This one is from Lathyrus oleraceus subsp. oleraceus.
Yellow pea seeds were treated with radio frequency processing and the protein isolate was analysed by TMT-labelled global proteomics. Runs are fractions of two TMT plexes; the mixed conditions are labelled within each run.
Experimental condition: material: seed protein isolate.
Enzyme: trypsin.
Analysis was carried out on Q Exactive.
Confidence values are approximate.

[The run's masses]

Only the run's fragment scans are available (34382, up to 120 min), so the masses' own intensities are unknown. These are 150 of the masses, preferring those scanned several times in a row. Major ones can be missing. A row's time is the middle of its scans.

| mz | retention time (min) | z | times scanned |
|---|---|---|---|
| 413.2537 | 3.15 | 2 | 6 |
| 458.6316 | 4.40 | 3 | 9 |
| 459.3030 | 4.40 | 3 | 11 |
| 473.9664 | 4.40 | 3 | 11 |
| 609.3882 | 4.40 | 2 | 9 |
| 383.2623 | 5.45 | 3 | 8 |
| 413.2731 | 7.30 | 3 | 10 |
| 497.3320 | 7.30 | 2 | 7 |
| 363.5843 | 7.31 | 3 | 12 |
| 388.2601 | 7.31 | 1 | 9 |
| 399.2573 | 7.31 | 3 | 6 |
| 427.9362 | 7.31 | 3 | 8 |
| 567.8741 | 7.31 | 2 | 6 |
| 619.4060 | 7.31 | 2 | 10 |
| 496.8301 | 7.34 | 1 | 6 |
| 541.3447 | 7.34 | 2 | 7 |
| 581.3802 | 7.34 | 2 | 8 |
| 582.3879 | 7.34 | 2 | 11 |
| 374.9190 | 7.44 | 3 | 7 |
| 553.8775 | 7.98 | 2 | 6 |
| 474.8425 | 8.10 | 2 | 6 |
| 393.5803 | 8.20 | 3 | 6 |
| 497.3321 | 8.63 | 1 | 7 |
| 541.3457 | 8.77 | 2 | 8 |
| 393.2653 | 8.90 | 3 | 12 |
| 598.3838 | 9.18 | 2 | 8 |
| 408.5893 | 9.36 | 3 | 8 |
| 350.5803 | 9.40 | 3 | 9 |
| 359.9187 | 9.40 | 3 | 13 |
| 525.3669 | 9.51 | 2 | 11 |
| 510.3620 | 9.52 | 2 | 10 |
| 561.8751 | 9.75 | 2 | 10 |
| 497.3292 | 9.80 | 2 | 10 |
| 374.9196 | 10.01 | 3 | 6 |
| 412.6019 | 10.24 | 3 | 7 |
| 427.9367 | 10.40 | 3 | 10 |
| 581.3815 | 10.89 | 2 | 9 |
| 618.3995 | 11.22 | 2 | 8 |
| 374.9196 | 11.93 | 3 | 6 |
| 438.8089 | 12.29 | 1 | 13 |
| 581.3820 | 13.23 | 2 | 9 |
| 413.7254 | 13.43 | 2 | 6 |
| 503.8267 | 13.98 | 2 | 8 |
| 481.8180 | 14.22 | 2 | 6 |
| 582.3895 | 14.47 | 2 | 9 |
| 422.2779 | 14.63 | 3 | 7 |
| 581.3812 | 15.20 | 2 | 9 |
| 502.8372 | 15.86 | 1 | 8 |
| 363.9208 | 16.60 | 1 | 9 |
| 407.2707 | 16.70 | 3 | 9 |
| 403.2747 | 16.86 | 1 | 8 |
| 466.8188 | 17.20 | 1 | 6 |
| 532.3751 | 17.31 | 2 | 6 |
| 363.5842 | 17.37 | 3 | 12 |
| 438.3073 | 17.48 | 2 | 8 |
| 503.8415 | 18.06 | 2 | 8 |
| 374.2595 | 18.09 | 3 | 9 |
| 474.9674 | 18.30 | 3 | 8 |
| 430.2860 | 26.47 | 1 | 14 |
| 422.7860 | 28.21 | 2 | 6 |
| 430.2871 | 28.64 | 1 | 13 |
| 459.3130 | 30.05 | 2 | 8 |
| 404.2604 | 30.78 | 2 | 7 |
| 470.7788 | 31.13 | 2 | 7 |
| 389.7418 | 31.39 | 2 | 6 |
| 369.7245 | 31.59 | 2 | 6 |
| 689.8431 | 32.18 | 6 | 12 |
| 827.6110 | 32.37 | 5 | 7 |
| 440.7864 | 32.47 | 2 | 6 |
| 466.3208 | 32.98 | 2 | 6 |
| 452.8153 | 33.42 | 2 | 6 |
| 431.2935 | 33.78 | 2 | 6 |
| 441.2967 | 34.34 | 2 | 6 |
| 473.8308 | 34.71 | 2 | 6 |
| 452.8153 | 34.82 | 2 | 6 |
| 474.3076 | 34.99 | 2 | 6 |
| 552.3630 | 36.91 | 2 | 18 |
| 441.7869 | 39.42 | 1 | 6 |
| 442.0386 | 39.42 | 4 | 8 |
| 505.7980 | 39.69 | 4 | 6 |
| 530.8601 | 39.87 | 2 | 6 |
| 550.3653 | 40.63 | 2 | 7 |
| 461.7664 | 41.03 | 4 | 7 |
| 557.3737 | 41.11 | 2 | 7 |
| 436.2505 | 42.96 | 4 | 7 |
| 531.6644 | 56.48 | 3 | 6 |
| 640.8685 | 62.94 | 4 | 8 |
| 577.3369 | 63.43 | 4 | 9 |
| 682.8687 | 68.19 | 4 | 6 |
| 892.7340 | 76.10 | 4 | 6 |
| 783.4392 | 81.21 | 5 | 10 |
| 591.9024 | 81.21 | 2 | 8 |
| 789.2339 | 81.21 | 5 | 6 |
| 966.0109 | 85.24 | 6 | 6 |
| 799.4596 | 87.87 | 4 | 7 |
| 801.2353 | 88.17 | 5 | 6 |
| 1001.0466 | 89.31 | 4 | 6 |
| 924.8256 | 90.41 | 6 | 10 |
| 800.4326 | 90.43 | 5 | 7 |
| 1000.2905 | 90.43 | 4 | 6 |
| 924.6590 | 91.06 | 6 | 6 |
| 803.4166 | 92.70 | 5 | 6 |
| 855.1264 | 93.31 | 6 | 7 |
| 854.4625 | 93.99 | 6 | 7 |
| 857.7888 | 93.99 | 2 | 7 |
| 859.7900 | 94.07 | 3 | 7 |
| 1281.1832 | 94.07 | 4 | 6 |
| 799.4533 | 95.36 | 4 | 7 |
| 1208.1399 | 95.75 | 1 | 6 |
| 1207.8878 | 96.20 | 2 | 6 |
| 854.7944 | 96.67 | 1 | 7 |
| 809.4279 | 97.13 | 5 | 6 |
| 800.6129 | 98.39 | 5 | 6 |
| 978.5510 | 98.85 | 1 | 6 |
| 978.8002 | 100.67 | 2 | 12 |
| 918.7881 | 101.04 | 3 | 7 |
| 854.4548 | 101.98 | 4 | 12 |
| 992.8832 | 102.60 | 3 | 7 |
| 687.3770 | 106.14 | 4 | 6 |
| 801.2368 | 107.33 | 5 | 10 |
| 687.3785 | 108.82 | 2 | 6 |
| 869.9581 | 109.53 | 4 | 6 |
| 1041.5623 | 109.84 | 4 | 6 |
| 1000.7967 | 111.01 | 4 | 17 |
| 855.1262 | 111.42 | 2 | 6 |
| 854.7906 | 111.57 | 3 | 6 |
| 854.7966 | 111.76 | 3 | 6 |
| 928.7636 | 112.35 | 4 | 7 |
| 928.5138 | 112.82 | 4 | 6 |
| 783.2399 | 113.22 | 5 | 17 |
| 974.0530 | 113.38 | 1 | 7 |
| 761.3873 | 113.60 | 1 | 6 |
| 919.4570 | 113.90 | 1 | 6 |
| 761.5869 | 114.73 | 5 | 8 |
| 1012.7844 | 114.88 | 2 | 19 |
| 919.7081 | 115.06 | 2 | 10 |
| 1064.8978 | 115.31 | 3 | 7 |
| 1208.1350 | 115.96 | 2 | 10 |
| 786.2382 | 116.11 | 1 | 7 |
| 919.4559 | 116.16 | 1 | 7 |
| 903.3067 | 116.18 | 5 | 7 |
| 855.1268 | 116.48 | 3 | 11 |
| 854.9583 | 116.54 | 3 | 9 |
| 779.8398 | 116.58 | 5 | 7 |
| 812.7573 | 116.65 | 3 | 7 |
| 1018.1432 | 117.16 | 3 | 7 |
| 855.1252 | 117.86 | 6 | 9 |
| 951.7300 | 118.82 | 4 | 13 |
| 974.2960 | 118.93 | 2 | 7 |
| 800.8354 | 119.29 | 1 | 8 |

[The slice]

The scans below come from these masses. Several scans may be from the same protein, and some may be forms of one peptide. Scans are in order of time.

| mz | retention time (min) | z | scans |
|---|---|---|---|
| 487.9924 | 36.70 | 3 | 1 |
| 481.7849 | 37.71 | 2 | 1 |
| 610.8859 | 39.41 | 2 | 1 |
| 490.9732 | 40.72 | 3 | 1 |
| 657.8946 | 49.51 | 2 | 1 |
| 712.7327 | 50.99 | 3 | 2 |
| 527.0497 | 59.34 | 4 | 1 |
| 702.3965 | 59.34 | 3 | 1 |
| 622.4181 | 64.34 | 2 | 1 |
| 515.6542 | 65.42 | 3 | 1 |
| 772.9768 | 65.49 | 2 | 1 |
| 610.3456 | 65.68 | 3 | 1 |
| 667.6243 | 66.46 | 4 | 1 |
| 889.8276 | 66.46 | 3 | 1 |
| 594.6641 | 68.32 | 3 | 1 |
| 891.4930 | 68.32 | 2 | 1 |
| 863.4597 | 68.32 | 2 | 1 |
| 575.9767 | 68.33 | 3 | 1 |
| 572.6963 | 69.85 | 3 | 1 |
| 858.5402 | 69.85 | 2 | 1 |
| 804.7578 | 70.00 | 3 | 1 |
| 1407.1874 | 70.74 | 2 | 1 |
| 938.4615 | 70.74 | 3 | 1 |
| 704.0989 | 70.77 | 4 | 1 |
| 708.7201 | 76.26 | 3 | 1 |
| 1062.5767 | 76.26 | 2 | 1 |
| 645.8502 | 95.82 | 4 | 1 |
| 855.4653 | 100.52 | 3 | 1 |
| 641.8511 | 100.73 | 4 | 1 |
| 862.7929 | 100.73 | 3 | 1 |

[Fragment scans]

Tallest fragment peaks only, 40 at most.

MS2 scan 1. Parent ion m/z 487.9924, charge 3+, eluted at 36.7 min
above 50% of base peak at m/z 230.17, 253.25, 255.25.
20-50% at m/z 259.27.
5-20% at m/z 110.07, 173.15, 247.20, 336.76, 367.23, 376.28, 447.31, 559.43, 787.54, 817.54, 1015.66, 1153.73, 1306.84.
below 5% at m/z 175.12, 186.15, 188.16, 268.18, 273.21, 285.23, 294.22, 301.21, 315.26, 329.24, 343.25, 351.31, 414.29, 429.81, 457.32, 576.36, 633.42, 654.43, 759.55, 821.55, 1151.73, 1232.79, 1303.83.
Explained peaks: 376.28 = y1 +K[+229.1629]; 447.31 = y2 +A; 576.36 = y3 +E; 294.22 = b1++ +[+229.1629]-K[+229.1629]; 787.54 = b3 +LS; 1015.66 = b5 +VE; 559.43 = a1; 759.55 = a3; 230.17 = cleaved tag
Candidates:
#1 [+229.1629]-K[+229.1629]LSVEAK[+229.1629]: 90%
Protein: Glycosyltransferase (KIW84_024931, A0A9D5BCQ5)

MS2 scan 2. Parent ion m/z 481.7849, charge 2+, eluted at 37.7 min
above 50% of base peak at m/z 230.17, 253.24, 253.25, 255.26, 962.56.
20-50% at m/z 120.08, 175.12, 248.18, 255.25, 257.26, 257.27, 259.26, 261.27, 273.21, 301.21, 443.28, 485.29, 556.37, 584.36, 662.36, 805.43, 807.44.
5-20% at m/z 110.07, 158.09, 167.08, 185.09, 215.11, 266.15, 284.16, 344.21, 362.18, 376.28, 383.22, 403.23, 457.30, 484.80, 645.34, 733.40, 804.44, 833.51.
Explained peaks: 175.12 = y1 +R; 662.36 = y6; 301.21 = b1 +[+229.1629]-A; 485.29 = b3 +PS; 584.36 = b4 +V; 158.09 = y1-NH3; 215.11 = y2-NH3; 362.18 = y3-NH3; 645.34 = y6-NH3; 273.21 = a1; 457.30 = a3; 556.37 = a4; 962.56 = precursor; 266.15 = internal PSV-H2O; 284.16 = internal PSV; 120.08 = imm. F; 230.17 = cleaved tag
Candidates:
#1 [+229.1629]-APSVFGR: 98%
Protein: Uncharacterized protein (KIW84_045845, A0A9D4XJL4)

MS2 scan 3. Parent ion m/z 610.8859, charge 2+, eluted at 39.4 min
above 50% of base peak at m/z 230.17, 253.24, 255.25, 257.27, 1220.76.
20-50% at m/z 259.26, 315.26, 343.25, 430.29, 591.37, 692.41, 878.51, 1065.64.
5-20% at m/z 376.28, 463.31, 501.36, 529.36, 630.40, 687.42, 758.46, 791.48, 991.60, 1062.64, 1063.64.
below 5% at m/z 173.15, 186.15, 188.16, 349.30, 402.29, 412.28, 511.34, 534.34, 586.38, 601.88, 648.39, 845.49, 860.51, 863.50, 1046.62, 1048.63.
Explained peaks: 376.28 = y1 +K[+229.1629]; 463.31 = y2 +S; 534.34 = y3 +A; 591.37 = y4 +G; 692.41 = y5 +T; 791.48 = y6 +V; 878.51 = y7 +S; 343.25 = b1 +[+229.1629]-I; 430.29 = b2 +S; 529.36 = b3 +V; 630.40 = b4 +T; 687.42 = b5 +G; 758.46 = b6 +A; 845.49 = b7 +S; 860.51 = y7-H2O; 412.28 = b2-H2O; 511.34 = b3-H2O; 315.26 = a1; 402.29 = a2; 501.36 = a3; 601.88 = precursor-H2O++; 1220.76 = precursor; 230.17 = cleaved tag
Candidates:
#1 [+229.1629]-ISVTGASK[+229.1629]: 99%
Protein: Proteasome subunit beta (KIW84_054048, A0A9D5AE16)

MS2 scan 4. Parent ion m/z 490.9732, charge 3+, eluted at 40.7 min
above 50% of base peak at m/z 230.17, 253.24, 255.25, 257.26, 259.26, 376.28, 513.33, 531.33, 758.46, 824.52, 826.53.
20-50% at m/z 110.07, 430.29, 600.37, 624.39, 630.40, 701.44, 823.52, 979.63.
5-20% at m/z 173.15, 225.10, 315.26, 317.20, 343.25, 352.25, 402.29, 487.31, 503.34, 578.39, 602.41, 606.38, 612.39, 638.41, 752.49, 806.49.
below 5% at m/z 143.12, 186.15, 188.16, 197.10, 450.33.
Explained peaks: 376.28 = y1 +K[+229.1629]; 513.33 = y2 +H; 600.37 = y3 +S; 317.20 = b1 +[+229.1629]-S; 430.29 = b2 +L; 531.33 = b3 +T; 630.40 = b4 +V; 701.44 = b5 +A; 758.46 = b6 +G; 612.39 = b4-H2O; 402.29 = a2; 503.34 = a3; 602.41 = a4; 110.07 = imm. H; 230.17 = cleaved tag
Candidates:
#1 [+229.1629]-SLTVAGISHK[+229.1629]: 99%
Protein: glycine--tRNA ligase (KIW84_036266, A0A9D4Y4F8)

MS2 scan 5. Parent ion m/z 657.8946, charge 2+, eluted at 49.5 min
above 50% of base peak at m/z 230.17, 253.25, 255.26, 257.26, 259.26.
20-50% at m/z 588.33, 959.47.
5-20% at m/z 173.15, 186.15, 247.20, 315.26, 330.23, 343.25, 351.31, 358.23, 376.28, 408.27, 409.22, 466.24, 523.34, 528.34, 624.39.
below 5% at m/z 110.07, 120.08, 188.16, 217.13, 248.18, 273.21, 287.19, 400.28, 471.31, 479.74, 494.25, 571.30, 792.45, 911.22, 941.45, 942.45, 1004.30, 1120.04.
Explained peaks: 376.28 = y1 +K[+229.1629]; 523.34 = y2 +F; 624.39 = y3 +T; 358.23 = b1 +[+229.1629]-Q; 471.31 = b2 +L; 528.34 = b3 +G; 792.45 = b5 +YT; 330.23 = a1; 120.08 = imm. F; 230.17 = cleaved tag
Candidates:
#1 [+229.1629]-QLGYTFK[+229.1629]: 90%
Protein: RNase III domain-containing protein (KIW84_041806, A0A9D5APT4)

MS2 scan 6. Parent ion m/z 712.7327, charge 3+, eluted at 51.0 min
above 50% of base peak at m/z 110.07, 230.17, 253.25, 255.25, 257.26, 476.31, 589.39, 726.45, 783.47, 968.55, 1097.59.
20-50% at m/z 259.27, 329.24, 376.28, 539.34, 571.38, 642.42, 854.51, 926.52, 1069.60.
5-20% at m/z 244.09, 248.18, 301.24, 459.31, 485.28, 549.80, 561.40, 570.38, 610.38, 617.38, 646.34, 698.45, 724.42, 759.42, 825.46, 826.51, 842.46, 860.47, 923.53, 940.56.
Explained peaks: 376.28 = y1 +K[+229.1629]; 539.34 = y2 +Y; 610.38 = y3 +A; 724.42 = y4 +N; 825.46 = y5 +T; 926.52 = y6 +T; 329.24 = b1 +[+229.1629]-V; 476.31 = b2 +F; 589.39 = b3 +I; 726.45 = b4 +H; 783.47 = b5 +G; 854.51 = b6 +A; 968.55 = b7 +N; 1097.59 = b8 +E; 571.38 = b3-H2O; 301.24 = a1; 561.40 = a3; 698.45 = a4; 826.51 = a6; 940.56 = a7; 1069.60 = a8; 244.09 = internal NE; 110.07 = imm. H; 230.17 = cleaved tag
Candidates:
#1 [+229.1629]-VFIHGANEITTNAYK[+229.1629]: 99%
Protein: Indole-3-acetate O-methyltransferase 1 (KIW84_054871, A0A9D4WWU1)

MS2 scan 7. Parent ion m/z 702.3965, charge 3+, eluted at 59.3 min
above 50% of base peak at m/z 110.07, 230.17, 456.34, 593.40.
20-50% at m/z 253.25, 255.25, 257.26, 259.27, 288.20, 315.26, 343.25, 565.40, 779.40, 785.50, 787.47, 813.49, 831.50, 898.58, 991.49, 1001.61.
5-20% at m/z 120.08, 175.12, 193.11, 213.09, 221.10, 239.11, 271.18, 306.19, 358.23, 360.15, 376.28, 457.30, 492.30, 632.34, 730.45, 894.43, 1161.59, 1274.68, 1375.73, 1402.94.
Explained peaks: 175.12 = y1 +R; 288.20 = y2 +L; 632.34 = y5 +SQE; 779.40 = y6 +F; 894.43 = y7 +D; 991.49 = y8 +P; 1161.59 = y10 +GL; 1274.68 = y11 +I; 1375.73 = y12 +T; 343.25 = b1 +[+229.1629]-I; 456.34 = b2 +L; 593.40 = b3 +H; 730.45 = b4 +H; 831.50 = b5 +T; 1001.61 = b7 +IG; 271.18 = y2-NH3; 813.49 = b5-H2O; 492.30 = b7-H2O++; 315.26 = a1; 565.40 = a3; 213.09 = internal PD; 221.10 = internal HT-H2O; 239.11 = internal HT; 360.15 = internal PDF; 110.07 = imm. H; 120.08 = imm. F; 230.17 = cleaved tag
Candidates:
#1 [+229.1629]-ILHHTIGLPDFSQELR: 99%
Protein: pyruvate decarboxylase (KIW84_034119, A0A9D4XXQ2)

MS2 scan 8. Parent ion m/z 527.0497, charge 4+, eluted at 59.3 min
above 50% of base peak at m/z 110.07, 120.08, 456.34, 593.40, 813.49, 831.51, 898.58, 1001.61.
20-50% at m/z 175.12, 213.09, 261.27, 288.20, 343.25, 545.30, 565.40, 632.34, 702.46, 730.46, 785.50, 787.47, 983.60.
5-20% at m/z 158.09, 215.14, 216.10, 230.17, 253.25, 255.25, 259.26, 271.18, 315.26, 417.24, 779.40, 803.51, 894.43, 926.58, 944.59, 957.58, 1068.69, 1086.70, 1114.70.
Same neutral mass as scan 7, at another charge and at about the same time. The peaks in common include that scan's b4, b5, b7, y1, y2, y5, y6 and y7.
Explained peaks: 175.12 = y1 +R; 288.20 = y2 +L; 417.24 = y3 +E; 545.30 = y4 +Q; 632.34 = y5 +S; 779.40 = y6 +F; 894.43 = y7 +D; 343.25 = b1 +[+229.1629]-I; 456.34 = b2 +L; 593.40 = b3 +H; 730.46 = b4 +H; 831.51 = b5 +T; 944.59 = b6 +I; 1001.61 = b7 +G; 1114.70 = b8 +L; 158.09 = y1-NH3; 271.18 = y2-NH3; 813.49 = b5-H2O; 926.58 = b6-H2O; 983.60 = b7-H2O; 315.26 = a1; 565.40 = a3; 702.46 = a4; 803.51 = a5; 1086.70 = a8; 213.09 = internal PD; 215.14 = internal TI; 216.10 = internal SQ; 110.07 = imm. H; 120.08 = imm. F; 230.17 = cleaved tag
Candidates:
#1 [+229.1629]-ILHHTIGLPDFSQELR: 99%
Protein: pyruvate decarboxylase (KIW84_034119, A0A9D4XXQ2)

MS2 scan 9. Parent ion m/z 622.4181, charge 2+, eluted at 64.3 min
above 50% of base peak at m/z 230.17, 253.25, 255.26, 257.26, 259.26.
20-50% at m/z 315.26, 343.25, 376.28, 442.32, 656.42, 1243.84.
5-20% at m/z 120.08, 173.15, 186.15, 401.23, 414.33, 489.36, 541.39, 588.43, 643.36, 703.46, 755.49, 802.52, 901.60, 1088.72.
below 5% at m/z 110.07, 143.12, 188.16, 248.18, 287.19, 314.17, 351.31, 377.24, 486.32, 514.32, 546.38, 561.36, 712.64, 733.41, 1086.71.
Explained peaks: 376.28 = y1 +K[+229.1629]; 489.36 = y2 +L; 588.43 = y3 +V; 703.46 = y4 +D; 802.52 = y5 +V; 901.60 = y6 +V; 343.25 = b1 +[+229.1629]-L; 442.32 = b2 +V; 541.39 = b3 +V; 656.42 = b4 +D; 755.49 = b5 +V; 315.26 = a1; 414.33 = a2; 1243.84 = precursor; 314.17 = internal VVD; 230.17 = cleaved tag
Candidates:
#1 [+229.1629]-LVVDVLK[+229.1629]: 90%
Protein: Glycosyltransferase (KIW84_024931, A0A9D5BCQ5)

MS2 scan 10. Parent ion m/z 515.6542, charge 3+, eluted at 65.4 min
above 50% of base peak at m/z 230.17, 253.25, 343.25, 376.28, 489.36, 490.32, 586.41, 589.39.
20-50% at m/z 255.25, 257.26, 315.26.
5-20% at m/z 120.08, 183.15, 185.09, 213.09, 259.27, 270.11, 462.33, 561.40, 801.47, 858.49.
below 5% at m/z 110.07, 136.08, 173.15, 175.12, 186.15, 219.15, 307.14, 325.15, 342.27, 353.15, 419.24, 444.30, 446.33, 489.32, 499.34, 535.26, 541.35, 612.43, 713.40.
Explained peaks: 376.28 = y1 +K[+229.1629]; 489.36 = y2 +L; 586.41 = y3 +P; 343.25 = b1 +[+229.1629]-I; 490.32 = b2 +F; 589.39 = b3 +V; 801.47 = b5 +PD; 858.49 = b6 +G; 315.26 = a1; 462.33 = a2; 561.40 = a3; 185.09 = internal PD-CO; 213.09 = internal PD; 270.11 = internal PDG; 120.08 = imm. F; 230.17 = cleaved tag
Candidates:
#1 [+229.1629]-IFVPDGTPLK[+229.1629]: 99%
Protein: pyruvate decarboxylase (KIW84_034119, A0A9D4XXQ2)

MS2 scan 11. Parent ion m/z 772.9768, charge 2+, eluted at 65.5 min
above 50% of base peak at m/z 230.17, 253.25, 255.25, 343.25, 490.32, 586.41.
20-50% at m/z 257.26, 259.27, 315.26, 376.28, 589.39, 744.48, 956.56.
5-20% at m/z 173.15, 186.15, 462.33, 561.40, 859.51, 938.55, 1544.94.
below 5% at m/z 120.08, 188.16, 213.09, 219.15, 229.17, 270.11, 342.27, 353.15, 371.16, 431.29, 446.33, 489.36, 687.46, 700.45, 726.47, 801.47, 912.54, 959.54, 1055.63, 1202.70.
Same neutral mass as scan 10, at another charge and at about the same time. The peaks in common include that scan's b1, b2, b3, b5, y1, y2 and y3.
Explained peaks: 376.28 = y1 +K[+229.1629]; 489.36 = y2 +L; 586.41 = y3 +P; 687.46 = y4 +T; 744.48 = y5 +G; 859.51 = y6 +D; 956.56 = y7 +P; 1055.63 = y8 +V; 1202.70 = y9 +F; 343.25 = b1 +[+229.1629]-I; 490.32 = b2 +F; 589.39 = b3 +V; 801.47 = b5 +PD; 959.54 = b7 +GT; 726.47 = y5-H2O; 938.55 = y7-H2O; 315.26 = a1; 462.33 = a2; 561.40 = a3; 1544.94 = precursor; 213.09 = internal PD; 270.11 = internal PDG; 371.16 = internal PDGT; 120.08 = imm. F; 230.17 = cleaved tag
Candidates:
#1 [+229.1629]-IFVPDGTPLK[+229.1629]: 99%
Protein: pyruvate decarboxylase (KIW84_034119, A0A9D4XXQ2)

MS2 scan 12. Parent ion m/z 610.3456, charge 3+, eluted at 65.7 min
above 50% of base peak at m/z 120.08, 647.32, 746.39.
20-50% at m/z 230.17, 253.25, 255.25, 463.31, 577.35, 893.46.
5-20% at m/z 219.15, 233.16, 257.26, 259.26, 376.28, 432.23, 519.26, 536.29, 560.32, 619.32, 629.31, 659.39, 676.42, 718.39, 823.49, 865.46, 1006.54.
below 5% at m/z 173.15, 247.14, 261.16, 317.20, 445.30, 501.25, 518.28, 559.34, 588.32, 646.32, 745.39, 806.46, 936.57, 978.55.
Explained peaks: 376.28 = y1 +K[+229.1629]; 463.31 = y2 +S; 577.35 = y3 +N; 676.42 = y4 +V; 823.49 = y5 +F; 936.57 = y6 +L; 317.20 = b1 +[+229.1629]-S; 432.23 = b2 +D; 519.26 = b3 +S; 647.32 = b4 +Q; 746.39 = b5 +V; 893.46 = b6 +F; 1006.54 = b7 +L; 445.30 = y2-H2O; 559.34 = y3-H2O; 560.32 = y3-NH3; 659.39 = y4-NH3; 806.46 = y5-NH3; 501.25 = b3-H2O; 629.31 = b4-H2O; 619.32 = a4; 718.39 = a5; 865.46 = a6; 978.55 = a7; 219.15 = internal VF-CO; 233.16 = internal FL-CO; 247.14 = internal VF; 261.16 = internal FL; 120.08 = imm. F; 230.17 = cleaved tag
Candidates:
#1 [+229.1629]-SDSQVFLFVNSK[+229.1629]: 99%
Protein: Large ribosomal subunit protein eL24 (KIW84_062114, A0A9D4W684)

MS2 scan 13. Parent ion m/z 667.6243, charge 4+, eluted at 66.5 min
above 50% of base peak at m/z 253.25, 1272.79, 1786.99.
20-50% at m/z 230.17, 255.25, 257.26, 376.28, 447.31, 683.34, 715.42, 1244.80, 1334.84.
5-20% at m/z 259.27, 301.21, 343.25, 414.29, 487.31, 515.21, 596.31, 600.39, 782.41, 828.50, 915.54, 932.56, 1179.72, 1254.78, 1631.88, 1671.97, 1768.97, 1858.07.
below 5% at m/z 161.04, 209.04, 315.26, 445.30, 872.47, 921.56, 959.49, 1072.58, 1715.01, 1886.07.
Explained peaks: 376.28 = y1 +K[+229.1629]; 447.31 = y2 +A; 596.31 = y3 +C[+45.9877]; 683.34 = y4 +S; 782.41 = y5 +V; 343.25 = b1 +[+229.1629]-L; 487.31 = b3 +GS; 600.39 = b4 +L; 715.42 = b5 +D; 828.50 = b6 +L; 915.54 = b7 +S; 1272.79 = b8 +K[+229.1629]; 1671.97 = b12; 1786.99 = b13 +D; 1886.07 = b14 +V; 1254.78 = b8-H2O; 1768.97 = b13-H2O; 315.26 = a1; 1244.80 = a8; 1858.07 = a14; 445.30 = internal SK[+229.1629]; 515.21 = internal PTSND; 230.17 = cleaved tag
Candidates:
#1 [+229.1629]-LGSLDLSK[+229.1629]PTSNDVVSC[+45.9877]AK[+229.1629]: 90%
Protein: pyruvate decarboxylase (KIW84_034119, A0A9D4XXQ2)

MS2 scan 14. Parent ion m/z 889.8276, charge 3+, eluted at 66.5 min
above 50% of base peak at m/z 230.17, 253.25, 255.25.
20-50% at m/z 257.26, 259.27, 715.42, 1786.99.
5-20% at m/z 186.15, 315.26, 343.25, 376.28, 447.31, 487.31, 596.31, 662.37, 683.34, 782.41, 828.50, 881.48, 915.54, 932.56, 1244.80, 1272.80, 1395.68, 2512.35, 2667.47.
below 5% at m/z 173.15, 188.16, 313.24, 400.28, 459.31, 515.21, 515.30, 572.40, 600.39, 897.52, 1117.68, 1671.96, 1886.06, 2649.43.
The same neutral mass as scan 13, in a different charge state and at about the same time. The peaks in common include scan 13's b12, b13, b14, y1, y2, y3, y4 and y5.
Explained peaks: 376.28 = y1 +K[+229.1629]; 447.31 = y2 +A; 596.31 = y3 +C[+45.9877]; 683.34 = y4 +S; 782.41 = y5 +V; 881.48 = y6 +V; 1395.68 = y11; 343.25 = b1 +[+229.1629]-L; 400.28 = b2 +G; 487.31 = b3 +S; 600.39 = b4 +L; 715.42 = b5 +D; 828.50 = b6 +L; 915.54 = b7 +S; 1671.96 = b12; 1786.99 = b13 +D; 1886.06 = b14 +V; 897.52 = b7-H2O; 315.26 = a1; 459.31 = a3; 572.40 = a4; 2667.47 = precursor; 515.21 = internal PTSND; 230.17 = cleaved tag
Candidates:
#1 [+229.1629]-LGSLDLSK[+229.1629]PTSNDVVSC[+45.9877]AK[+229.1629]: 90%
Protein: pyruvate decarboxylase (KIW84_034119, A0A9D4XXQ2)

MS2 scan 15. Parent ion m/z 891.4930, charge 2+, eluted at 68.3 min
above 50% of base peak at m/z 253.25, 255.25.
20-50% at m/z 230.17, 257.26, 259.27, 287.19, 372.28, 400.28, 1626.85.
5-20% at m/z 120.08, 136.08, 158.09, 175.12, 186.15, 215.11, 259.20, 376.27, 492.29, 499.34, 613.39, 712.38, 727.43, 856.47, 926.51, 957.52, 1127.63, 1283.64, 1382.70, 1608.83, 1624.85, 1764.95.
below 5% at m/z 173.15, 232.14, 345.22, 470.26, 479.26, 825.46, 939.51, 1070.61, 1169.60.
Explained peaks: 175.12 = y1 +R; 232.14 = y2 +G; 345.22 = y3 +I; 492.29 = y4 +F; 712.38 = y6 +GY; 825.46 = y7 +L; 926.51 = y8 +T; 1169.60 = y10 +NE; 1283.64 = y11 +N; 1382.70 = y12 +V; 287.19 = b1 +[+229.1629]-G; 400.28 = b2 +I; 499.34 = b3 +V; 613.39 = b4 +N; 727.43 = b5 +N; 856.47 = b6 +E; 957.52 = b7 +T; 1070.61 = b8 +L; 1127.63 = b9 +G; 158.09 = y1-NH3; 215.11 = y2-NH3; 939.51 = b7-H2O; 259.20 = a1; 372.28 = a2; 120.08 = imm. F; 136.08 = imm. Y; 230.17 = cleaved tag
Candidates:
#1 [+229.1629]-GIVNNETLGYFIGR: 99%
Protein: glycine--tRNA ligase (KIW84_036266, A0A9D4Y4F8)

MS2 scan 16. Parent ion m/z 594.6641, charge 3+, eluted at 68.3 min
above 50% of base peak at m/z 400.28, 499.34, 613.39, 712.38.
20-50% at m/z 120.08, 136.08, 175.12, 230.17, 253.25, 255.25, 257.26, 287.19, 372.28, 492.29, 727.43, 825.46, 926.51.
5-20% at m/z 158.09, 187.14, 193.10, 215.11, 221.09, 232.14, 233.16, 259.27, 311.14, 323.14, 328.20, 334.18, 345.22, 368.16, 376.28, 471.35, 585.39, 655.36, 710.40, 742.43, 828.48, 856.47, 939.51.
The same neutral mass as scan 15, at another charge and at about the same time. Recurring here: scan 15's b6, y1, y2, y3, y4, y6, y7 and y8.
Explained peaks: 175.12 = y1 +R; 232.14 = y2 +G; 345.22 = y3 +I; 492.29 = y4 +F; 655.36 = y5 +Y; 712.38 = y6 +G; 825.46 = y7 +L; 926.51 = y8 +T; 287.19 = b1 +[+229.1629]-G; 400.28 = b2 +I; 499.34 = b3 +V; 613.39 = b4 +N; 727.43 = b5 +N; 856.47 = b6 +E; 158.09 = y1-NH3; 215.11 = y2-NH3; 328.20 = y3-NH3; 710.40 = b5-NH3; 939.51 = b7-H2O; 372.28 = a2; 471.35 = a3; 585.39 = a4; 828.48 = a6; 193.10 = internal GY-CO; 221.09 = internal GY; 311.14 = internal YF; 334.18 = internal LGY; 368.16 = internal GYF; 120.08 = imm. F; 136.08 = imm. Y; 230.17 = cleaved tag
Candidates:
#1 [+229.1629]-GIVNNETLGYFIGR: 99%
Protein: glycine--tRNA ligase (KIW84_036266, A0A9D4Y4F8)

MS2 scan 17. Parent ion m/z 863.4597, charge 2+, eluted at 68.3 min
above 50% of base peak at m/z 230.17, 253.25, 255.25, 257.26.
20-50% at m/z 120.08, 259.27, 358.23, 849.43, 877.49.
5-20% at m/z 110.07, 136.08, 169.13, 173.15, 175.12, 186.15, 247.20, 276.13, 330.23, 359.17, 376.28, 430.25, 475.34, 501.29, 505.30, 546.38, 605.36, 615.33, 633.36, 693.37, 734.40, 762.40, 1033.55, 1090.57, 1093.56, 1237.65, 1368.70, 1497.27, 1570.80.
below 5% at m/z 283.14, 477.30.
Explained peaks: 175.12 = y1 +R; 693.37 = y6; 877.49 = y8 +LA; 1093.56 = y10 +TD; 1368.70 = y12 +FQ; 358.23 = b1 +[+229.1629]-Q; 505.30 = b2 +F; 633.36 = b3 +Q; 734.40 = b4 +T; 849.43 = b5 +D; 1033.55 = b7 +LA; 1090.57 = b8 +G; 1237.65 = b9 +F; 359.17 = y3-NH3; 330.23 = a1; 477.30 = a2; 605.36 = a3; 276.13 = internal AGF; 120.08 = imm. F; 230.17 = cleaved tag
Candidates:
#1 [+229.1629]-QFQTDLAGFLNSR: 99%
Protein: Indole-3-acetate O-methyltransferase 1 (KIW84_054871, A0A9D4WWU1)

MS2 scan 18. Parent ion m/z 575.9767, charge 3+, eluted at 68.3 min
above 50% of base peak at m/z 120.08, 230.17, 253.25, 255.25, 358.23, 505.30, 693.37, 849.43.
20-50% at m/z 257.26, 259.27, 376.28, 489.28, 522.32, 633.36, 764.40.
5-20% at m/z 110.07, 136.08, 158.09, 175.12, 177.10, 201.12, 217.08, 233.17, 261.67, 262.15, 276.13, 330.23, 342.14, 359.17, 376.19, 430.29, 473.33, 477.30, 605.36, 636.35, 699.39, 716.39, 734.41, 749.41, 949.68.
The same neutral mass as scan 17, at another charge and at about the same time. The peaks in common include that scan's b1, b2, b3, b4, b5, y1 and y6.
Explained peaks: 175.12 = y1 +R; 262.15 = y2 +S; 376.19 = y3 +N; 489.28 = y4 +L; 636.35 = y5 +F; 693.37 = y6 +G; 764.40 = y7 +A; 358.23 = b1 +[+229.1629]-Q; 505.30 = b2 +F; 633.36 = b3 +Q; 734.41 = b4 +T; 849.43 = b5 +D; 158.09 = y1-NH3; 359.17 = y3-NH3; 716.39 = b4-H2O; 330.23 = a1; 477.30 = a2; 605.36 = a3; 217.08 = internal TD; 276.13 = internal FQ; 120.08 = imm. F; 230.17 = cleaved tag
Candidates:
#1 [+229.1629]-QFQTDLAGFLNSR: 99%
Protein: Indole-3-acetate O-methyltransferase 1 (KIW84_054871, A0A9D4WWU1)

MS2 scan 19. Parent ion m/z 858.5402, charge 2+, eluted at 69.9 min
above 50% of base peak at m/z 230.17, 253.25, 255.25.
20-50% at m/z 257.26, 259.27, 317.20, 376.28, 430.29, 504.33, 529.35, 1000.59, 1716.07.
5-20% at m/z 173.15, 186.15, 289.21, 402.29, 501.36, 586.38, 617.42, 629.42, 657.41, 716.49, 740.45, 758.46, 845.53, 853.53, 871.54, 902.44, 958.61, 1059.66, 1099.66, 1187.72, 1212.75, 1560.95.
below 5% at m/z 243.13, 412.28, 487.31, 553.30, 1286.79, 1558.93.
Explained peaks: 376.28 = y1 +K[+229.1629]; 504.33 = y2 +Q; 617.42 = y3 +I; 716.49 = y4 +V; 845.53 = y5 +E; 958.61 = y6 +L; 1059.66 = y7 +T; 1187.72 = y9 +GA; 1286.79 = y10 +V; 317.20 = b1 +[+229.1629]-S; 430.29 = b2 +I; 529.35 = b3 +V; 586.38 = b4 +G; 657.41 = b5 +A; 758.46 = b6 +T; 871.54 = b7 +L; 1000.59 = b8 +E; 1099.66 = b9 +V; 1212.75 = b10 +I; 487.31 = y2-NH3; 412.28 = b2-H2O; 740.45 = b6-H2O; 853.53 = b7-H2O; 289.21 = a1; 402.29 = a2; 501.36 = a3; 629.42 = a5; 1716.07 = precursor; 243.13 = internal LE; 230.17 = cleaved tag
Candidates:
#1 [+229.1629]-SIVGATLEVIQK[+229.1629]: 99%
Protein: Large ribosomal subunit protein eL24 (KIW84_062114, A0A9D4W684)

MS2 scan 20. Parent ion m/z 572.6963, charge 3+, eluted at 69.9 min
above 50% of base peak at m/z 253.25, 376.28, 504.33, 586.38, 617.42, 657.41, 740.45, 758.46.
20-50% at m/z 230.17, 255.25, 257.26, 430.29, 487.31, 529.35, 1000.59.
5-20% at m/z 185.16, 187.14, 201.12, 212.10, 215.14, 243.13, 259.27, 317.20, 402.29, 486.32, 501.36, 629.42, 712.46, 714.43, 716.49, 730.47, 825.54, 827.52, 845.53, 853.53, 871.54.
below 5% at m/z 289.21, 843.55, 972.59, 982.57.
The same neutral mass as scan 19, in a different charge state and at about the same time. The peaks in common include that scan's b6, b7, b8, y1, y2, y3, y4 and y5.
Explained peaks: 376.28 = y1 +K[+229.1629]; 504.33 = y2 +Q; 617.42 = y3 +I; 716.49 = y4 +V; 845.53 = y5 +E; 317.20 = b1 +[+229.1629]-S; 430.29 = b2 +I; 529.35 = b3 +V; 586.38 = b4 +G; 657.41 = b5 +A; 758.46 = b6 +T; 871.54 = b7 +L; 1000.59 = b8 +E; 486.32 = y2-H2O; 487.31 = y2-NH3; 827.52 = y5-H2O; 740.45 = b6-H2O; 853.53 = b7-H2O; 982.57 = b8-H2O; 289.21 = a1; 402.29 = a2; 501.36 = a3; 629.42 = a5; 730.47 = a6; 843.55 = a7; 972.59 = a8; 187.14 = internal TL-CO; 215.14 = internal TL; 243.13 = internal LE; 230.17 = cleaved tag
Candidates:
#1 [+229.1629]-SIVGATLEVIQK[+229.1629]: 99%
Protein: Large ribosomal subunit protein eL24 (KIW84_062114, A0A9D4W684)

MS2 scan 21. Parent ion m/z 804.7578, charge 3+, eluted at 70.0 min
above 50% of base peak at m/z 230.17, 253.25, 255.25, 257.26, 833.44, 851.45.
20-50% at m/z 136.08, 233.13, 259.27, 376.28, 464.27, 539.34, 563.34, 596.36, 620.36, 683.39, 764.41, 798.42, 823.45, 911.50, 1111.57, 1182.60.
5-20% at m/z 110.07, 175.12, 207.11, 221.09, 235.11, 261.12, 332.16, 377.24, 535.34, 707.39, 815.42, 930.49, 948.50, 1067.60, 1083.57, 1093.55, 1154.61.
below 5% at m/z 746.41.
Explained peaks: 376.28 = y1 +K[+229.1629]; 539.34 = y2 +Y; 596.36 = y3 +G; 683.39 = y4 +S; 798.42 = y5 +D; 911.50 = y6 +L; 1067.60 = y8 +GV; 377.24 = b1 +[+229.1629]-F; 464.27 = b2 +S; 563.34 = b3 +V; 620.36 = b4 +G; 707.39 = b5 +S; 764.41 = b6 +G; 851.45 = b7 +S; 948.50 = b8 +P; 1111.57 = b9 +Y; 1182.60 = b10 +A; 746.41 = b6-H2O; 833.44 = b7-H2O; 930.49 = b8-H2O; 1093.55 = b9-H2O; 535.34 = a3; 823.45 = a7; 1083.57 = a9; 1154.61 = a10; 207.11 = internal YA-CO; 221.09 = internal YG; 233.13 = internal PY-CO; 235.11 = internal YA; 261.12 = internal PY; 332.16 = internal PYA; 136.08 = imm. Y; 230.17 = cleaved tag
Candidates:
#1 [+229.1629]-FSVGSGSPYAYGVLDSGYK[+229.1629]: 99%
Protein: Proteasome subunit beta (KIW84_054048, A0A9D5AE16)

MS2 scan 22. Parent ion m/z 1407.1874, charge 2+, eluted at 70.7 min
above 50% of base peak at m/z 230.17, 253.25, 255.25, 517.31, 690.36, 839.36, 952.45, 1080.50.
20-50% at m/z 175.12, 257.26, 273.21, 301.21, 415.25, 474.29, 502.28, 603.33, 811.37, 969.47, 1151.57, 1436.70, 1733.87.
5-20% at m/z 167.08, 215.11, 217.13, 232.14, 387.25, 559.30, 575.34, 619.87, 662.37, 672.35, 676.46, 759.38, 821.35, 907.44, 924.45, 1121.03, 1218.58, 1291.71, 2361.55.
Explained peaks: 175.12 = y1 +R; 232.14 = y2 +G; 517.31 = y5 +ATL; 1151.57 = y11; 1436.70 = y14 +PST; 1733.87 = y17 +PSI; 301.21 = b1 +[+229.1629]-A; 415.25 = b2 +N; 502.28 = b3 +S; 603.33 = b4 +T; 690.36 = b5 +S; 839.36 = b6 +C[+45.9877]; 952.45 = b7 +I; 1080.50 = b8 +Q; 215.11 = y2-NH3; 672.35 = b5-H2O; 821.35 = b6-H2O; 273.21 = a1; 387.25 = a2; 474.29 = a3; 575.34 = a4; 662.37 = a5; 811.37 = a6; 924.45 = a7; 230.17 = cleaved tag
Candidates:
#1 [+229.1629]-ANSTSC[+45.9877]IQPSIPSTPFSSTDATLGR: 90%
Protein: pyruvate decarboxylase (KIW84_034119, A0A9D4XXQ2)

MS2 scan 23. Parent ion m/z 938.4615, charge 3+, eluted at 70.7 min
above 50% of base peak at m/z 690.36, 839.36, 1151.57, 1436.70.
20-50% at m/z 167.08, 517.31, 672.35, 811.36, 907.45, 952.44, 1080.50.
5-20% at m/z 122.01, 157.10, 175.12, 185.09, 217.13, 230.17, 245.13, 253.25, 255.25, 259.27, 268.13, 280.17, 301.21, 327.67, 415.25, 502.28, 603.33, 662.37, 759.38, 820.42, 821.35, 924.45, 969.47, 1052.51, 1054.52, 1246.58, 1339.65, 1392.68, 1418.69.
The same neutral mass as scan 22, in a different charge state and at about the same time. The peaks in common include scan 22's b5, b6, b7, b8, y1, y5, y11 and y14.
Explained peaks: 175.12 = y1 +R; 517.31 = y5; 820.42 = y8 +STD; 907.45 = y9 +S; 1054.52 = y10 +F; 1151.57 = y11 +P; 1339.65 = y13 +ST; 1436.70 = y14 +P; 301.21 = b1 +[+229.1629]-A; 415.25 = b2 +N; 502.28 = b3 +S; 603.33 = b4 +T; 690.36 = b5 +S; 839.36 = b6 +C[+45.9877]; 952.44 = b7 +I; 1080.50 = b8 +Q; 1418.69 = y14-H2O; 672.35 = b5-H2O; 821.35 = b6-H2O; 1246.58 = b10-H2O; 662.37 = a5; 811.36 = a6; 924.45 = a7; 1052.51 = a8; 157.10 = internal PS-CO; 167.08 = internal PS-H2O; 185.09 = internal PS; 217.13 = internal PF-CO; 245.13 = internal PF; 230.17 = cleaved tag
Candidates:
#1 [+229.1629]-ANSTSC[+45.9877]IQPSIPSTPFSSTDATLGR: 90%
Protein: pyruvate decarboxylase (KIW84_034119, A0A9D4XXQ2)

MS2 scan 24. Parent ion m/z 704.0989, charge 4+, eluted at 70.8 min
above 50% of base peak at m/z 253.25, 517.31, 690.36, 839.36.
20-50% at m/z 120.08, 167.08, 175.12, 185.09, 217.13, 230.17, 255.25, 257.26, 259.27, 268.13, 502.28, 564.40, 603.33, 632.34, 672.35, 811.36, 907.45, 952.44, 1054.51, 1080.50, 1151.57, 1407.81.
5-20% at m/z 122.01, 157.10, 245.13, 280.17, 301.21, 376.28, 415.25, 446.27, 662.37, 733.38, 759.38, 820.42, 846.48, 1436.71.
Same neutral mass as scan 23, at another charge and at about the same time. Recurring here: that scan's b8, y1, y5, y8, y9, y10, y11 and y14.
Explained peaks: 175.12 = y1 +R; 446.27 = y4 +TLG; 517.31 = y5 +A; 632.34 = y6 +D; 733.38 = y7 +T; 820.42 = y8 +S; 907.45 = y9 +S; 1054.51 = y10 +F; 1151.57 = y11 +P; 1436.71 = y14 +PST; 301.21 = b1 +[+229.1629]-A; 415.25 = b2 +N; 502.28 = b3 +S; 603.33 = b4 +T; 690.36 = b5 +S; 839.36 = b6 +C[+45.9877]; 952.44 = b7 +I; 1080.50 = b8 +Q; 672.35 = b5-H2O; 662.37 = a5; 811.36 = a6; 157.10 = internal PS-CO; 167.08 = internal PS-H2O; 185.09 = internal PS; 217.13 = internal PF-CO; 245.13 = internal PF; 120.08 = imm. F; 230.17 = cleaved tag
Candidates:
#1 [+229.1629]-ANSTSC[+45.9877]IQPSIPSTPFSSTDATLGR: 90%
Protein: pyruvate decarboxylase (KIW84_034119, A0A9D4XXQ2)

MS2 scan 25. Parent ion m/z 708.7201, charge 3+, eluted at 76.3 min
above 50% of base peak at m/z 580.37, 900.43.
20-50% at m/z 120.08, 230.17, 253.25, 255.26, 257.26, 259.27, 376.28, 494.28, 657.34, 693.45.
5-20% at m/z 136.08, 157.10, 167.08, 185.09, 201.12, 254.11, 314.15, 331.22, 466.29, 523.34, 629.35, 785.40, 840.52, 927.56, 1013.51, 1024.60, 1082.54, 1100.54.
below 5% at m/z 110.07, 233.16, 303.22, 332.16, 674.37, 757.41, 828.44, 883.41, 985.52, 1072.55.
Explained peaks: 376.28 = y1 +K[+229.1629]; 523.34 = y2 +F; 580.37 = y3 +G; 693.45 = y4 +L; 840.52 = y5 +F; 927.56 = y6 +S; 1024.60 = y7 +P; 331.22 = b1 +[+229.1629]-T; 494.28 = b2 +Y; 657.34 = b3 +Y; 785.40 = b4 +Q; 900.43 = b5 +D; 1013.51 = b6 +I; 1100.54 = b7 +S; 883.41 = b5-NH3; 1082.54 = b7-H2O; 303.22 = a1; 466.29 = a2; 629.35 = a3; 757.41 = a4; 985.52 = a6; 1072.55 = a7; 157.10 = internal SP-CO; 167.08 = internal SP-H2O; 185.09 = internal SP; 201.12 = internal IS; 314.15 = internal PSF-H2O; 332.16 = internal PSF; 120.08 = imm. F; 136.08 = imm. Y; 230.17 = cleaved tag
Candidates:
#1 [+229.1629]-TYYQDISPSFLGFK[+229.1629]: 99%
Protein: Dirigent protein (KIW84_032295, A0A9D4XSX2)

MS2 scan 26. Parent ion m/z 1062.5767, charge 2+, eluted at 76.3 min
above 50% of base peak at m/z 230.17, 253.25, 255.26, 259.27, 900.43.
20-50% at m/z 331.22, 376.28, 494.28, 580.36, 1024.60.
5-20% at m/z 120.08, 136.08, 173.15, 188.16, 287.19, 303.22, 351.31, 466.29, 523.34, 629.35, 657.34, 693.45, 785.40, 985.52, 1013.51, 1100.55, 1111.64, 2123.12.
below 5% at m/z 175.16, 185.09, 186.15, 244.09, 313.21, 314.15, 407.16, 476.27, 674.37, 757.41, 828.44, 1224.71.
The same neutral mass as scan 25, in a different charge state and at about the same time. Shared peaks include scan 25's b5, b6, b7, y1, y2, y3, y4 and y7.
Explained peaks: 376.28 = y1 +K[+229.1629]; 523.34 = y2 +F; 580.36 = y3 +G; 693.45 = y4 +L; 1024.60 = y7 +PSF; 1111.64 = y8 +S; 1224.71 = y9 +I; 331.22 = b1 +[+229.1629]-T; 494.28 = b2 +Y; 657.34 = b3 +Y; 785.40 = b4 +Q; 900.43 = b5 +D; 1013.51 = b6 +I; 1100.55 = b7 +S; 476.27 = b2-H2O; 303.22 = a1; 466.29 = a2; 629.35 = a3; 757.41 = a4; 985.52 = a6; 185.09 = internal SP; 244.09 = internal QD; 407.16 = internal YQD; 120.08 = imm. F; 136.08 = imm. Y; 230.17 = cleaved tag
Candidates:
#1 [+229.1629]-TYYQDISPSFLGFK[+229.1629]: 99%
Protein: Dirigent protein (KIW84_032295, A0A9D4XSX2)

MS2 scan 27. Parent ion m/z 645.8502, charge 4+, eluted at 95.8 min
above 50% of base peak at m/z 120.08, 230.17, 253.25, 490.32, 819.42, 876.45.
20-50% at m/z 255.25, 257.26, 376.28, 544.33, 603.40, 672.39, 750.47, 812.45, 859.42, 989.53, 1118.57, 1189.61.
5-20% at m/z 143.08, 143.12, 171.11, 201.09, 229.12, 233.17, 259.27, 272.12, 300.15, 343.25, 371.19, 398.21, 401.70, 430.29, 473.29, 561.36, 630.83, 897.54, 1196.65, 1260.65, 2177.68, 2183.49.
Explained peaks: 376.28 = y1 +K[+229.1629]; 490.32 = y2 +N; 603.40 = y3 +L; 750.47 = y4 +F; 343.25 = b1 +[+229.1629]-L; 430.29 = b2 +S; 544.33 = b3 +N; 672.39 = b4 +Q; 819.42 = b5 +M[+15.9949]; 876.45 = b6 +G; 989.53 = b7 +L; 1118.57 = b8 +E; 1189.61 = b9 +A; 1260.65 = b10 +A; 473.29 = y2-NH3; 812.45 = b6-CH4SO; 859.42 = b6-NH3; 1196.65 = b10-CH4SO; 143.08 = internal AA; 143.12 = internal GL-CO; 171.11 = internal GL; 201.09 = internal EA; 229.12 = internal VE; 272.12 = internal EAA; 300.15 = internal GLE; 371.19 = internal GLEA; 120.08 = imm. F; 230.17 = cleaved tag
Candidates:
#1 [+229.1629]-LSNQM[+15.9949]GLEAAVEAAAEFLNK[+229.1629]: 99%
Protein: pyruvate decarboxylase (KIW84_034119, A0A9D4XXQ2)

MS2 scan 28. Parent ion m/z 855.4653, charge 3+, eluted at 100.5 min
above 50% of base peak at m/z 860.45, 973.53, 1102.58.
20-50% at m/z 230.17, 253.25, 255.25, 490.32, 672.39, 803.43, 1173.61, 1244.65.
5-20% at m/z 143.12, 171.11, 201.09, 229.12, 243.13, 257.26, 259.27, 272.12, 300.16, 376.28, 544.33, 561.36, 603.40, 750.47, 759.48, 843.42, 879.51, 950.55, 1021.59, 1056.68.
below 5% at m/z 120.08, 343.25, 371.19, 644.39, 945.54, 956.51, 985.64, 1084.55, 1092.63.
Compared with scan 27, the neutral mass is about 16.00 Da lighter. Recurring here: that scan's b1, b3, b4, y1, y2, y3 and y4. Shifted by that mass: scan 27's b5 to 803.43, b6 to 860.45, b7 to 973.53, b8 to 1102.58, b9 to 1173.61.
Explained peaks: 376.28 = y1 +K[+229.1629]; 490.32 = y2 +N; 603.40 = y3 +L; 750.47 = y4 +F; 879.51 = y5 +E; 950.55 = y6 +A; 1021.59 = y7 +A; 1092.63 = y8 +A; 343.25 = b1 +[+229.1629]-L; 544.33 = b3 +SN; 672.39 = b4 +Q; 803.43 = b5 +M; 860.45 = b6 +G; 973.53 = b7 +L; 1102.58 = b8 +E; 1173.61 = b9 +A; 1244.65 = b10 +A; 843.42 = b6-NH3; 956.51 = b7-NH3; 644.39 = a4; 945.54 = a7; 143.12 = internal GL-CO; 171.11 = internal GL; 201.09 = internal EA; 229.12 = internal VE; 243.13 = internal LE; 272.12 = internal EAA; 300.16 = internal GLE; 371.19 = internal GLEA; 120.08 = imm. F; 230.17 = cleaved tag
Candidates:
#1 [+229.1629]-LSNQMGLEAAVEAAAEFLNK[+229.1629]: 99%
Protein: pyruvate decarboxylase (KIW84_034119, A0A9D4XXQ2)

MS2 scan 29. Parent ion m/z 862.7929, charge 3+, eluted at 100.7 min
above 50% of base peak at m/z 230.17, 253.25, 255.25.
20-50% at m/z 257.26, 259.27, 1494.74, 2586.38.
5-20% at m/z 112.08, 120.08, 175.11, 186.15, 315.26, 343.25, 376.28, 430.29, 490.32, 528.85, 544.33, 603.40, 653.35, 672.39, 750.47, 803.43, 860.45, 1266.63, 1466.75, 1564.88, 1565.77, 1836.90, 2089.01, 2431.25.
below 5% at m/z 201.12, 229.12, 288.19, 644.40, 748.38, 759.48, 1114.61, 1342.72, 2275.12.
Relative to scan 28, this peptide measures about 21.98 Da heavier. Recurring here: scan 28's b3, b4, b5, b6, y1, y2, y3 and y4.
Explained peaks: 376.28 = y1 +K[+229.1629]; 490.32 = y2 +N; 603.40 = y3 +L; 750.47 = y4 +F; 1342.72 = y10; 343.25 = b1 +[+229.1629]-L; 430.29 = b2 +S; 544.33 = b3 +N; 672.39 = b4 +Q; 803.43 = b5 +M; 860.45 = b6 +G; 1494.74 = b12; 1565.77 = b13 +A; 1836.90 = b16 +AAE; 315.26 = a1; 644.40 = a4; 1466.75 = a12; 2586.38 = precursor; 120.08 = imm. F; 230.17 = cleaved tag
Candidates:
#1 [+229.1629]-LSNQMGLEAAVEAAAEFLNK[+229.1629] + a sodium ion in place of a proton (+21.982 Da) (site open): 90%
Protein: pyruvate decarboxylase (KIW84_034119, A0A9D4XXQ2)

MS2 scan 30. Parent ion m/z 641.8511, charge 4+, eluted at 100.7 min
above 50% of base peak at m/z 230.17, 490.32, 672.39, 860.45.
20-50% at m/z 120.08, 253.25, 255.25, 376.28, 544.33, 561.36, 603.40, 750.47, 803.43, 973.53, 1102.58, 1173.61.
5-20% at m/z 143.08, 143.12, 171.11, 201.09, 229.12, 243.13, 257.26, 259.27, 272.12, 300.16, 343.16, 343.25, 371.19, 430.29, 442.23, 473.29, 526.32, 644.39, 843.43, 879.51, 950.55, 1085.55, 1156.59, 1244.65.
Same neutral mass as scan 28, in a different charge state and at about the same time. Recurring here: that scan's b9, b10, y1, y2, y3, y4, y5 and y6.
Explained peaks: 376.28 = y1 +K[+229.1629]; 490.32 = y2 +N; 603.40 = y3 +L; 750.47 = y4 +F; 879.51 = y5 +E; 950.55 = y6 +A; 343.25 = b1 +[+229.1629]-L; 430.29 = b2 +S; 544.33 = b3 +N; 672.39 = b4 +Q; 803.43 = b5 +M; 860.45 = b6 +G; 973.53 = b7 +L; 1102.58 = b8 +E; 1173.61 = b9 +A; 1244.65 = b10 +A; 473.29 = y2-NH3; 526.32 = b3-H2O; 843.43 = b6-NH3; 1085.55 = b8-NH3; 1156.59 = b9-NH3; 644.39 = a4; 143.08 = internal AA; 143.12 = internal GL-CO; 171.11 = internal GL; 201.09 = internal EA; 229.12 = internal VE; 243.13 = internal LE; 272.12 = internal EAA; 300.16 = internal GLE; 343.16 = internal EAAA; 371.19 = internal GLEA; 120.08 = imm. F; 230.17 = cleaved tag
Candidates:
#1 [+229.1629]-LSNQMGLEAAVEAAAEFLNK[+229.1629]: 99%
Protein: pyruvate decarboxylase (KIW84_034119, A0A9D4XXQ2)

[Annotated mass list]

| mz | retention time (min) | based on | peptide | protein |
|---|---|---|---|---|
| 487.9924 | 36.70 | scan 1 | [+229.1629]-K[+229.1629]LSVEAK[+229.1629] | Glycosyltransferase (A0A9D5BCQ5) |
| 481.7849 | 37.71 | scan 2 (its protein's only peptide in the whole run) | [+229.1629]-APSVFGR | Uncharacterized protein (A0A9D4XJL4) (rests on one peptide) |
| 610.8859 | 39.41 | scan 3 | [+229.1629]-ISVTGASK[+229.1629] | Proteasome subunit beta (A0A9D5AE16) |
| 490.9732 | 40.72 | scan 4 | [+229.1629]-SLTVAGISHK[+229.1629] | glycine--tRNA ligase (A0A9D4Y4F8) |
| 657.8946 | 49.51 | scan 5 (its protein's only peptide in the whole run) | [+229.1629]-QLGYTFK[+229.1629] | RNase III domain-containing protein (A0A9D5APT4) (rests on one peptide) |
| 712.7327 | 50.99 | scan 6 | [+229.1629]-VFIHGANEITTNAYK[+229.1629] | Indole-3-acetate O-methyltransferase 1 (A0A9D4WWU1) |
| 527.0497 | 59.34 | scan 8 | [+229.1629]-ILHHTIGLPDFSQELR | pyruvate decarboxylase (A0A9D4XXQ2) |
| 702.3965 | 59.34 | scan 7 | [+229.1629]-ILHHTIGLPDFSQELR | pyruvate decarboxylase (A0A9D4XXQ2) |
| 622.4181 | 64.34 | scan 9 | [+229.1629]-LVVDVLK[+229.1629] | Glycosyltransferase (A0A9D5BCQ5) |
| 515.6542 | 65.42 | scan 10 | [+229.1629]-IFVPDGTPLK[+229.1629] | pyruvate decarboxylase (A0A9D4XXQ2) |
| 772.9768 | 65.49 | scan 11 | [+229.1629]-IFVPDGTPLK[+229.1629] | pyruvate decarboxylase (A0A9D4XXQ2) |
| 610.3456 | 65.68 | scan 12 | [+229.1629]-SDSQVFLFVNSK[+229.1629] | Large ribosomal subunit protein eL24 (A0A9D4W684) |
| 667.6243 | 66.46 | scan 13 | [+229.1629]-LGSLDLSK[+229.1629]PTSNDVVSC[+45.9877]AK[+229.1629] | pyruvate decarboxylase (A0A9D4XXQ2) |
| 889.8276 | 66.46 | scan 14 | [+229.1629]-LGSLDLSK[+229.1629]PTSNDVVSC[+45.9877]AK[+229.1629] | pyruvate decarboxylase (A0A9D4XXQ2) |
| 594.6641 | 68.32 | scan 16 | [+229.1629]-GIVNNETLGYFIGR | glycine--tRNA ligase (A0A9D4Y4F8) |
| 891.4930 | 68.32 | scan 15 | [+229.1629]-GIVNNETLGYFIGR | glycine--tRNA ligase (A0A9D4Y4F8) |
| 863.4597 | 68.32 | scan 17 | [+229.1629]-QFQTDLAGFLNSR | Indole-3-acetate O-methyltransferase 1 (A0A9D4WWU1) |
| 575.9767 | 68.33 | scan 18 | [+229.1629]-QFQTDLAGFLNSR | Indole-3-acetate O-methyltransferase 1 (A0A9D4WWU1) |
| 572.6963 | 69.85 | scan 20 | [+229.1629]-SIVGATLEVIQK[+229.1629] | Large ribosomal subunit protein eL24 (A0A9D4W684) |
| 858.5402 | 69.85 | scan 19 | [+229.1629]-SIVGATLEVIQK[+229.1629] | Large ribosomal subunit protein eL24 (A0A9D4W684) |
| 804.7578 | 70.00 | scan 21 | [+229.1629]-FSVGSGSPYAYGVLDSGYK[+229.1629] | Proteasome subunit beta (A0A9D5AE16) |
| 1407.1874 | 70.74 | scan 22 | [+229.1629]-ANSTSC[+45.9877]IQPSIPSTPFSSTDATLGR | pyruvate decarboxylase (A0A9D4XXQ2) |
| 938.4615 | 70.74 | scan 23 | [+229.1629]-ANSTSC[+45.9877]IQPSIPSTPFSSTDATLGR | pyruvate decarboxylase (A0A9D4XXQ2) |
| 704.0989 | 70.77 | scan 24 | [+229.1629]-ANSTSC[+45.9877]IQPSIPSTPFSSTDATLGR | pyruvate decarboxylase (A0A9D4XXQ2) |
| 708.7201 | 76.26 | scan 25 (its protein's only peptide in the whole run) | [+229.1629]-TYYQDISPSFLGFK[+229.1629] | Dirigent protein (A0A9D4XSX2) (rests on one peptide) |
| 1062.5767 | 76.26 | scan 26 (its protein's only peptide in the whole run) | [+229.1629]-TYYQDISPSFLGFK[+229.1629] | Dirigent protein (A0A9D4XSX2) (rests on one peptide) |
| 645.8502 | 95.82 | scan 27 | [+229.1629]-LSNQM[+15.9949]GLEAAVEAAAEFLNK[+229.1629] | pyruvate decarboxylase (A0A9D4XXQ2) |
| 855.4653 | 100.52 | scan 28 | [+229.1629]-LSNQMGLEAAVEAAAEFLNK[+229.1629] | pyruvate decarboxylase (A0A9D4XXQ2) |
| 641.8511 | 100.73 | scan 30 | [+229.1629]-LSNQMGLEAAVEAAAEFLNK[+229.1629] | pyruvate decarboxylase (A0A9D4XXQ2) |
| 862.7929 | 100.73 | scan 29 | [+229.1629]-LSNQMGLEAAVEAAAEFLNK[+229.1629] and a sodium ion in place of a proton (+21.982 Da), position not fixed by the fragments | pyruvate decarboxylase (A0A9D4XXQ2) |

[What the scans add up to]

- Scans 1 and 9: 2 peptides of Glycosyltransferase (KIW84_024931, A0A9D5BCQ5). These scans cover residues 409-415 and 464-470 of its 498 residues.
- Scans 3 and 21: 2 peptides of Proteasome subunit beta (KIW84_054048, A0A9D5AE16). These scans cover residues 129-136 and 181-199 of its 272 residues.
- Scans 4, 15 and 16: 2 peptides of glycine--tRNA ligase (KIW84_036266, A0A9D4Y4F8). These scans cover residues 386-399 and 629-638 of its 719 residues.
- Scans 6, 17 and 18: 2 peptides of Indole-3-acetate O-methyltransferase 1 (KIW84_054871, A0A9D4WWU1). These scans cover residues 191-205 and 207-219 of its 383 residues.
- Scans 7, 8, 10, 11, 13, 14, 22, 23, 24, 27, 28, 29 and 30: 5 peptides of pyruvate decarboxylase (KIW84_034119, A0A9D4XXQ2). These scans cover residues 5-48, 152-167, 232-251 and 392-401 of its 606 residues.
- Scans 12, 19 and 20: 2 peptides of Large ribosomal subunit protein eL24 (KIW84_062114, A0A9D4W684). These scans cover residues 26-37 and 84-95 of its 164 residues.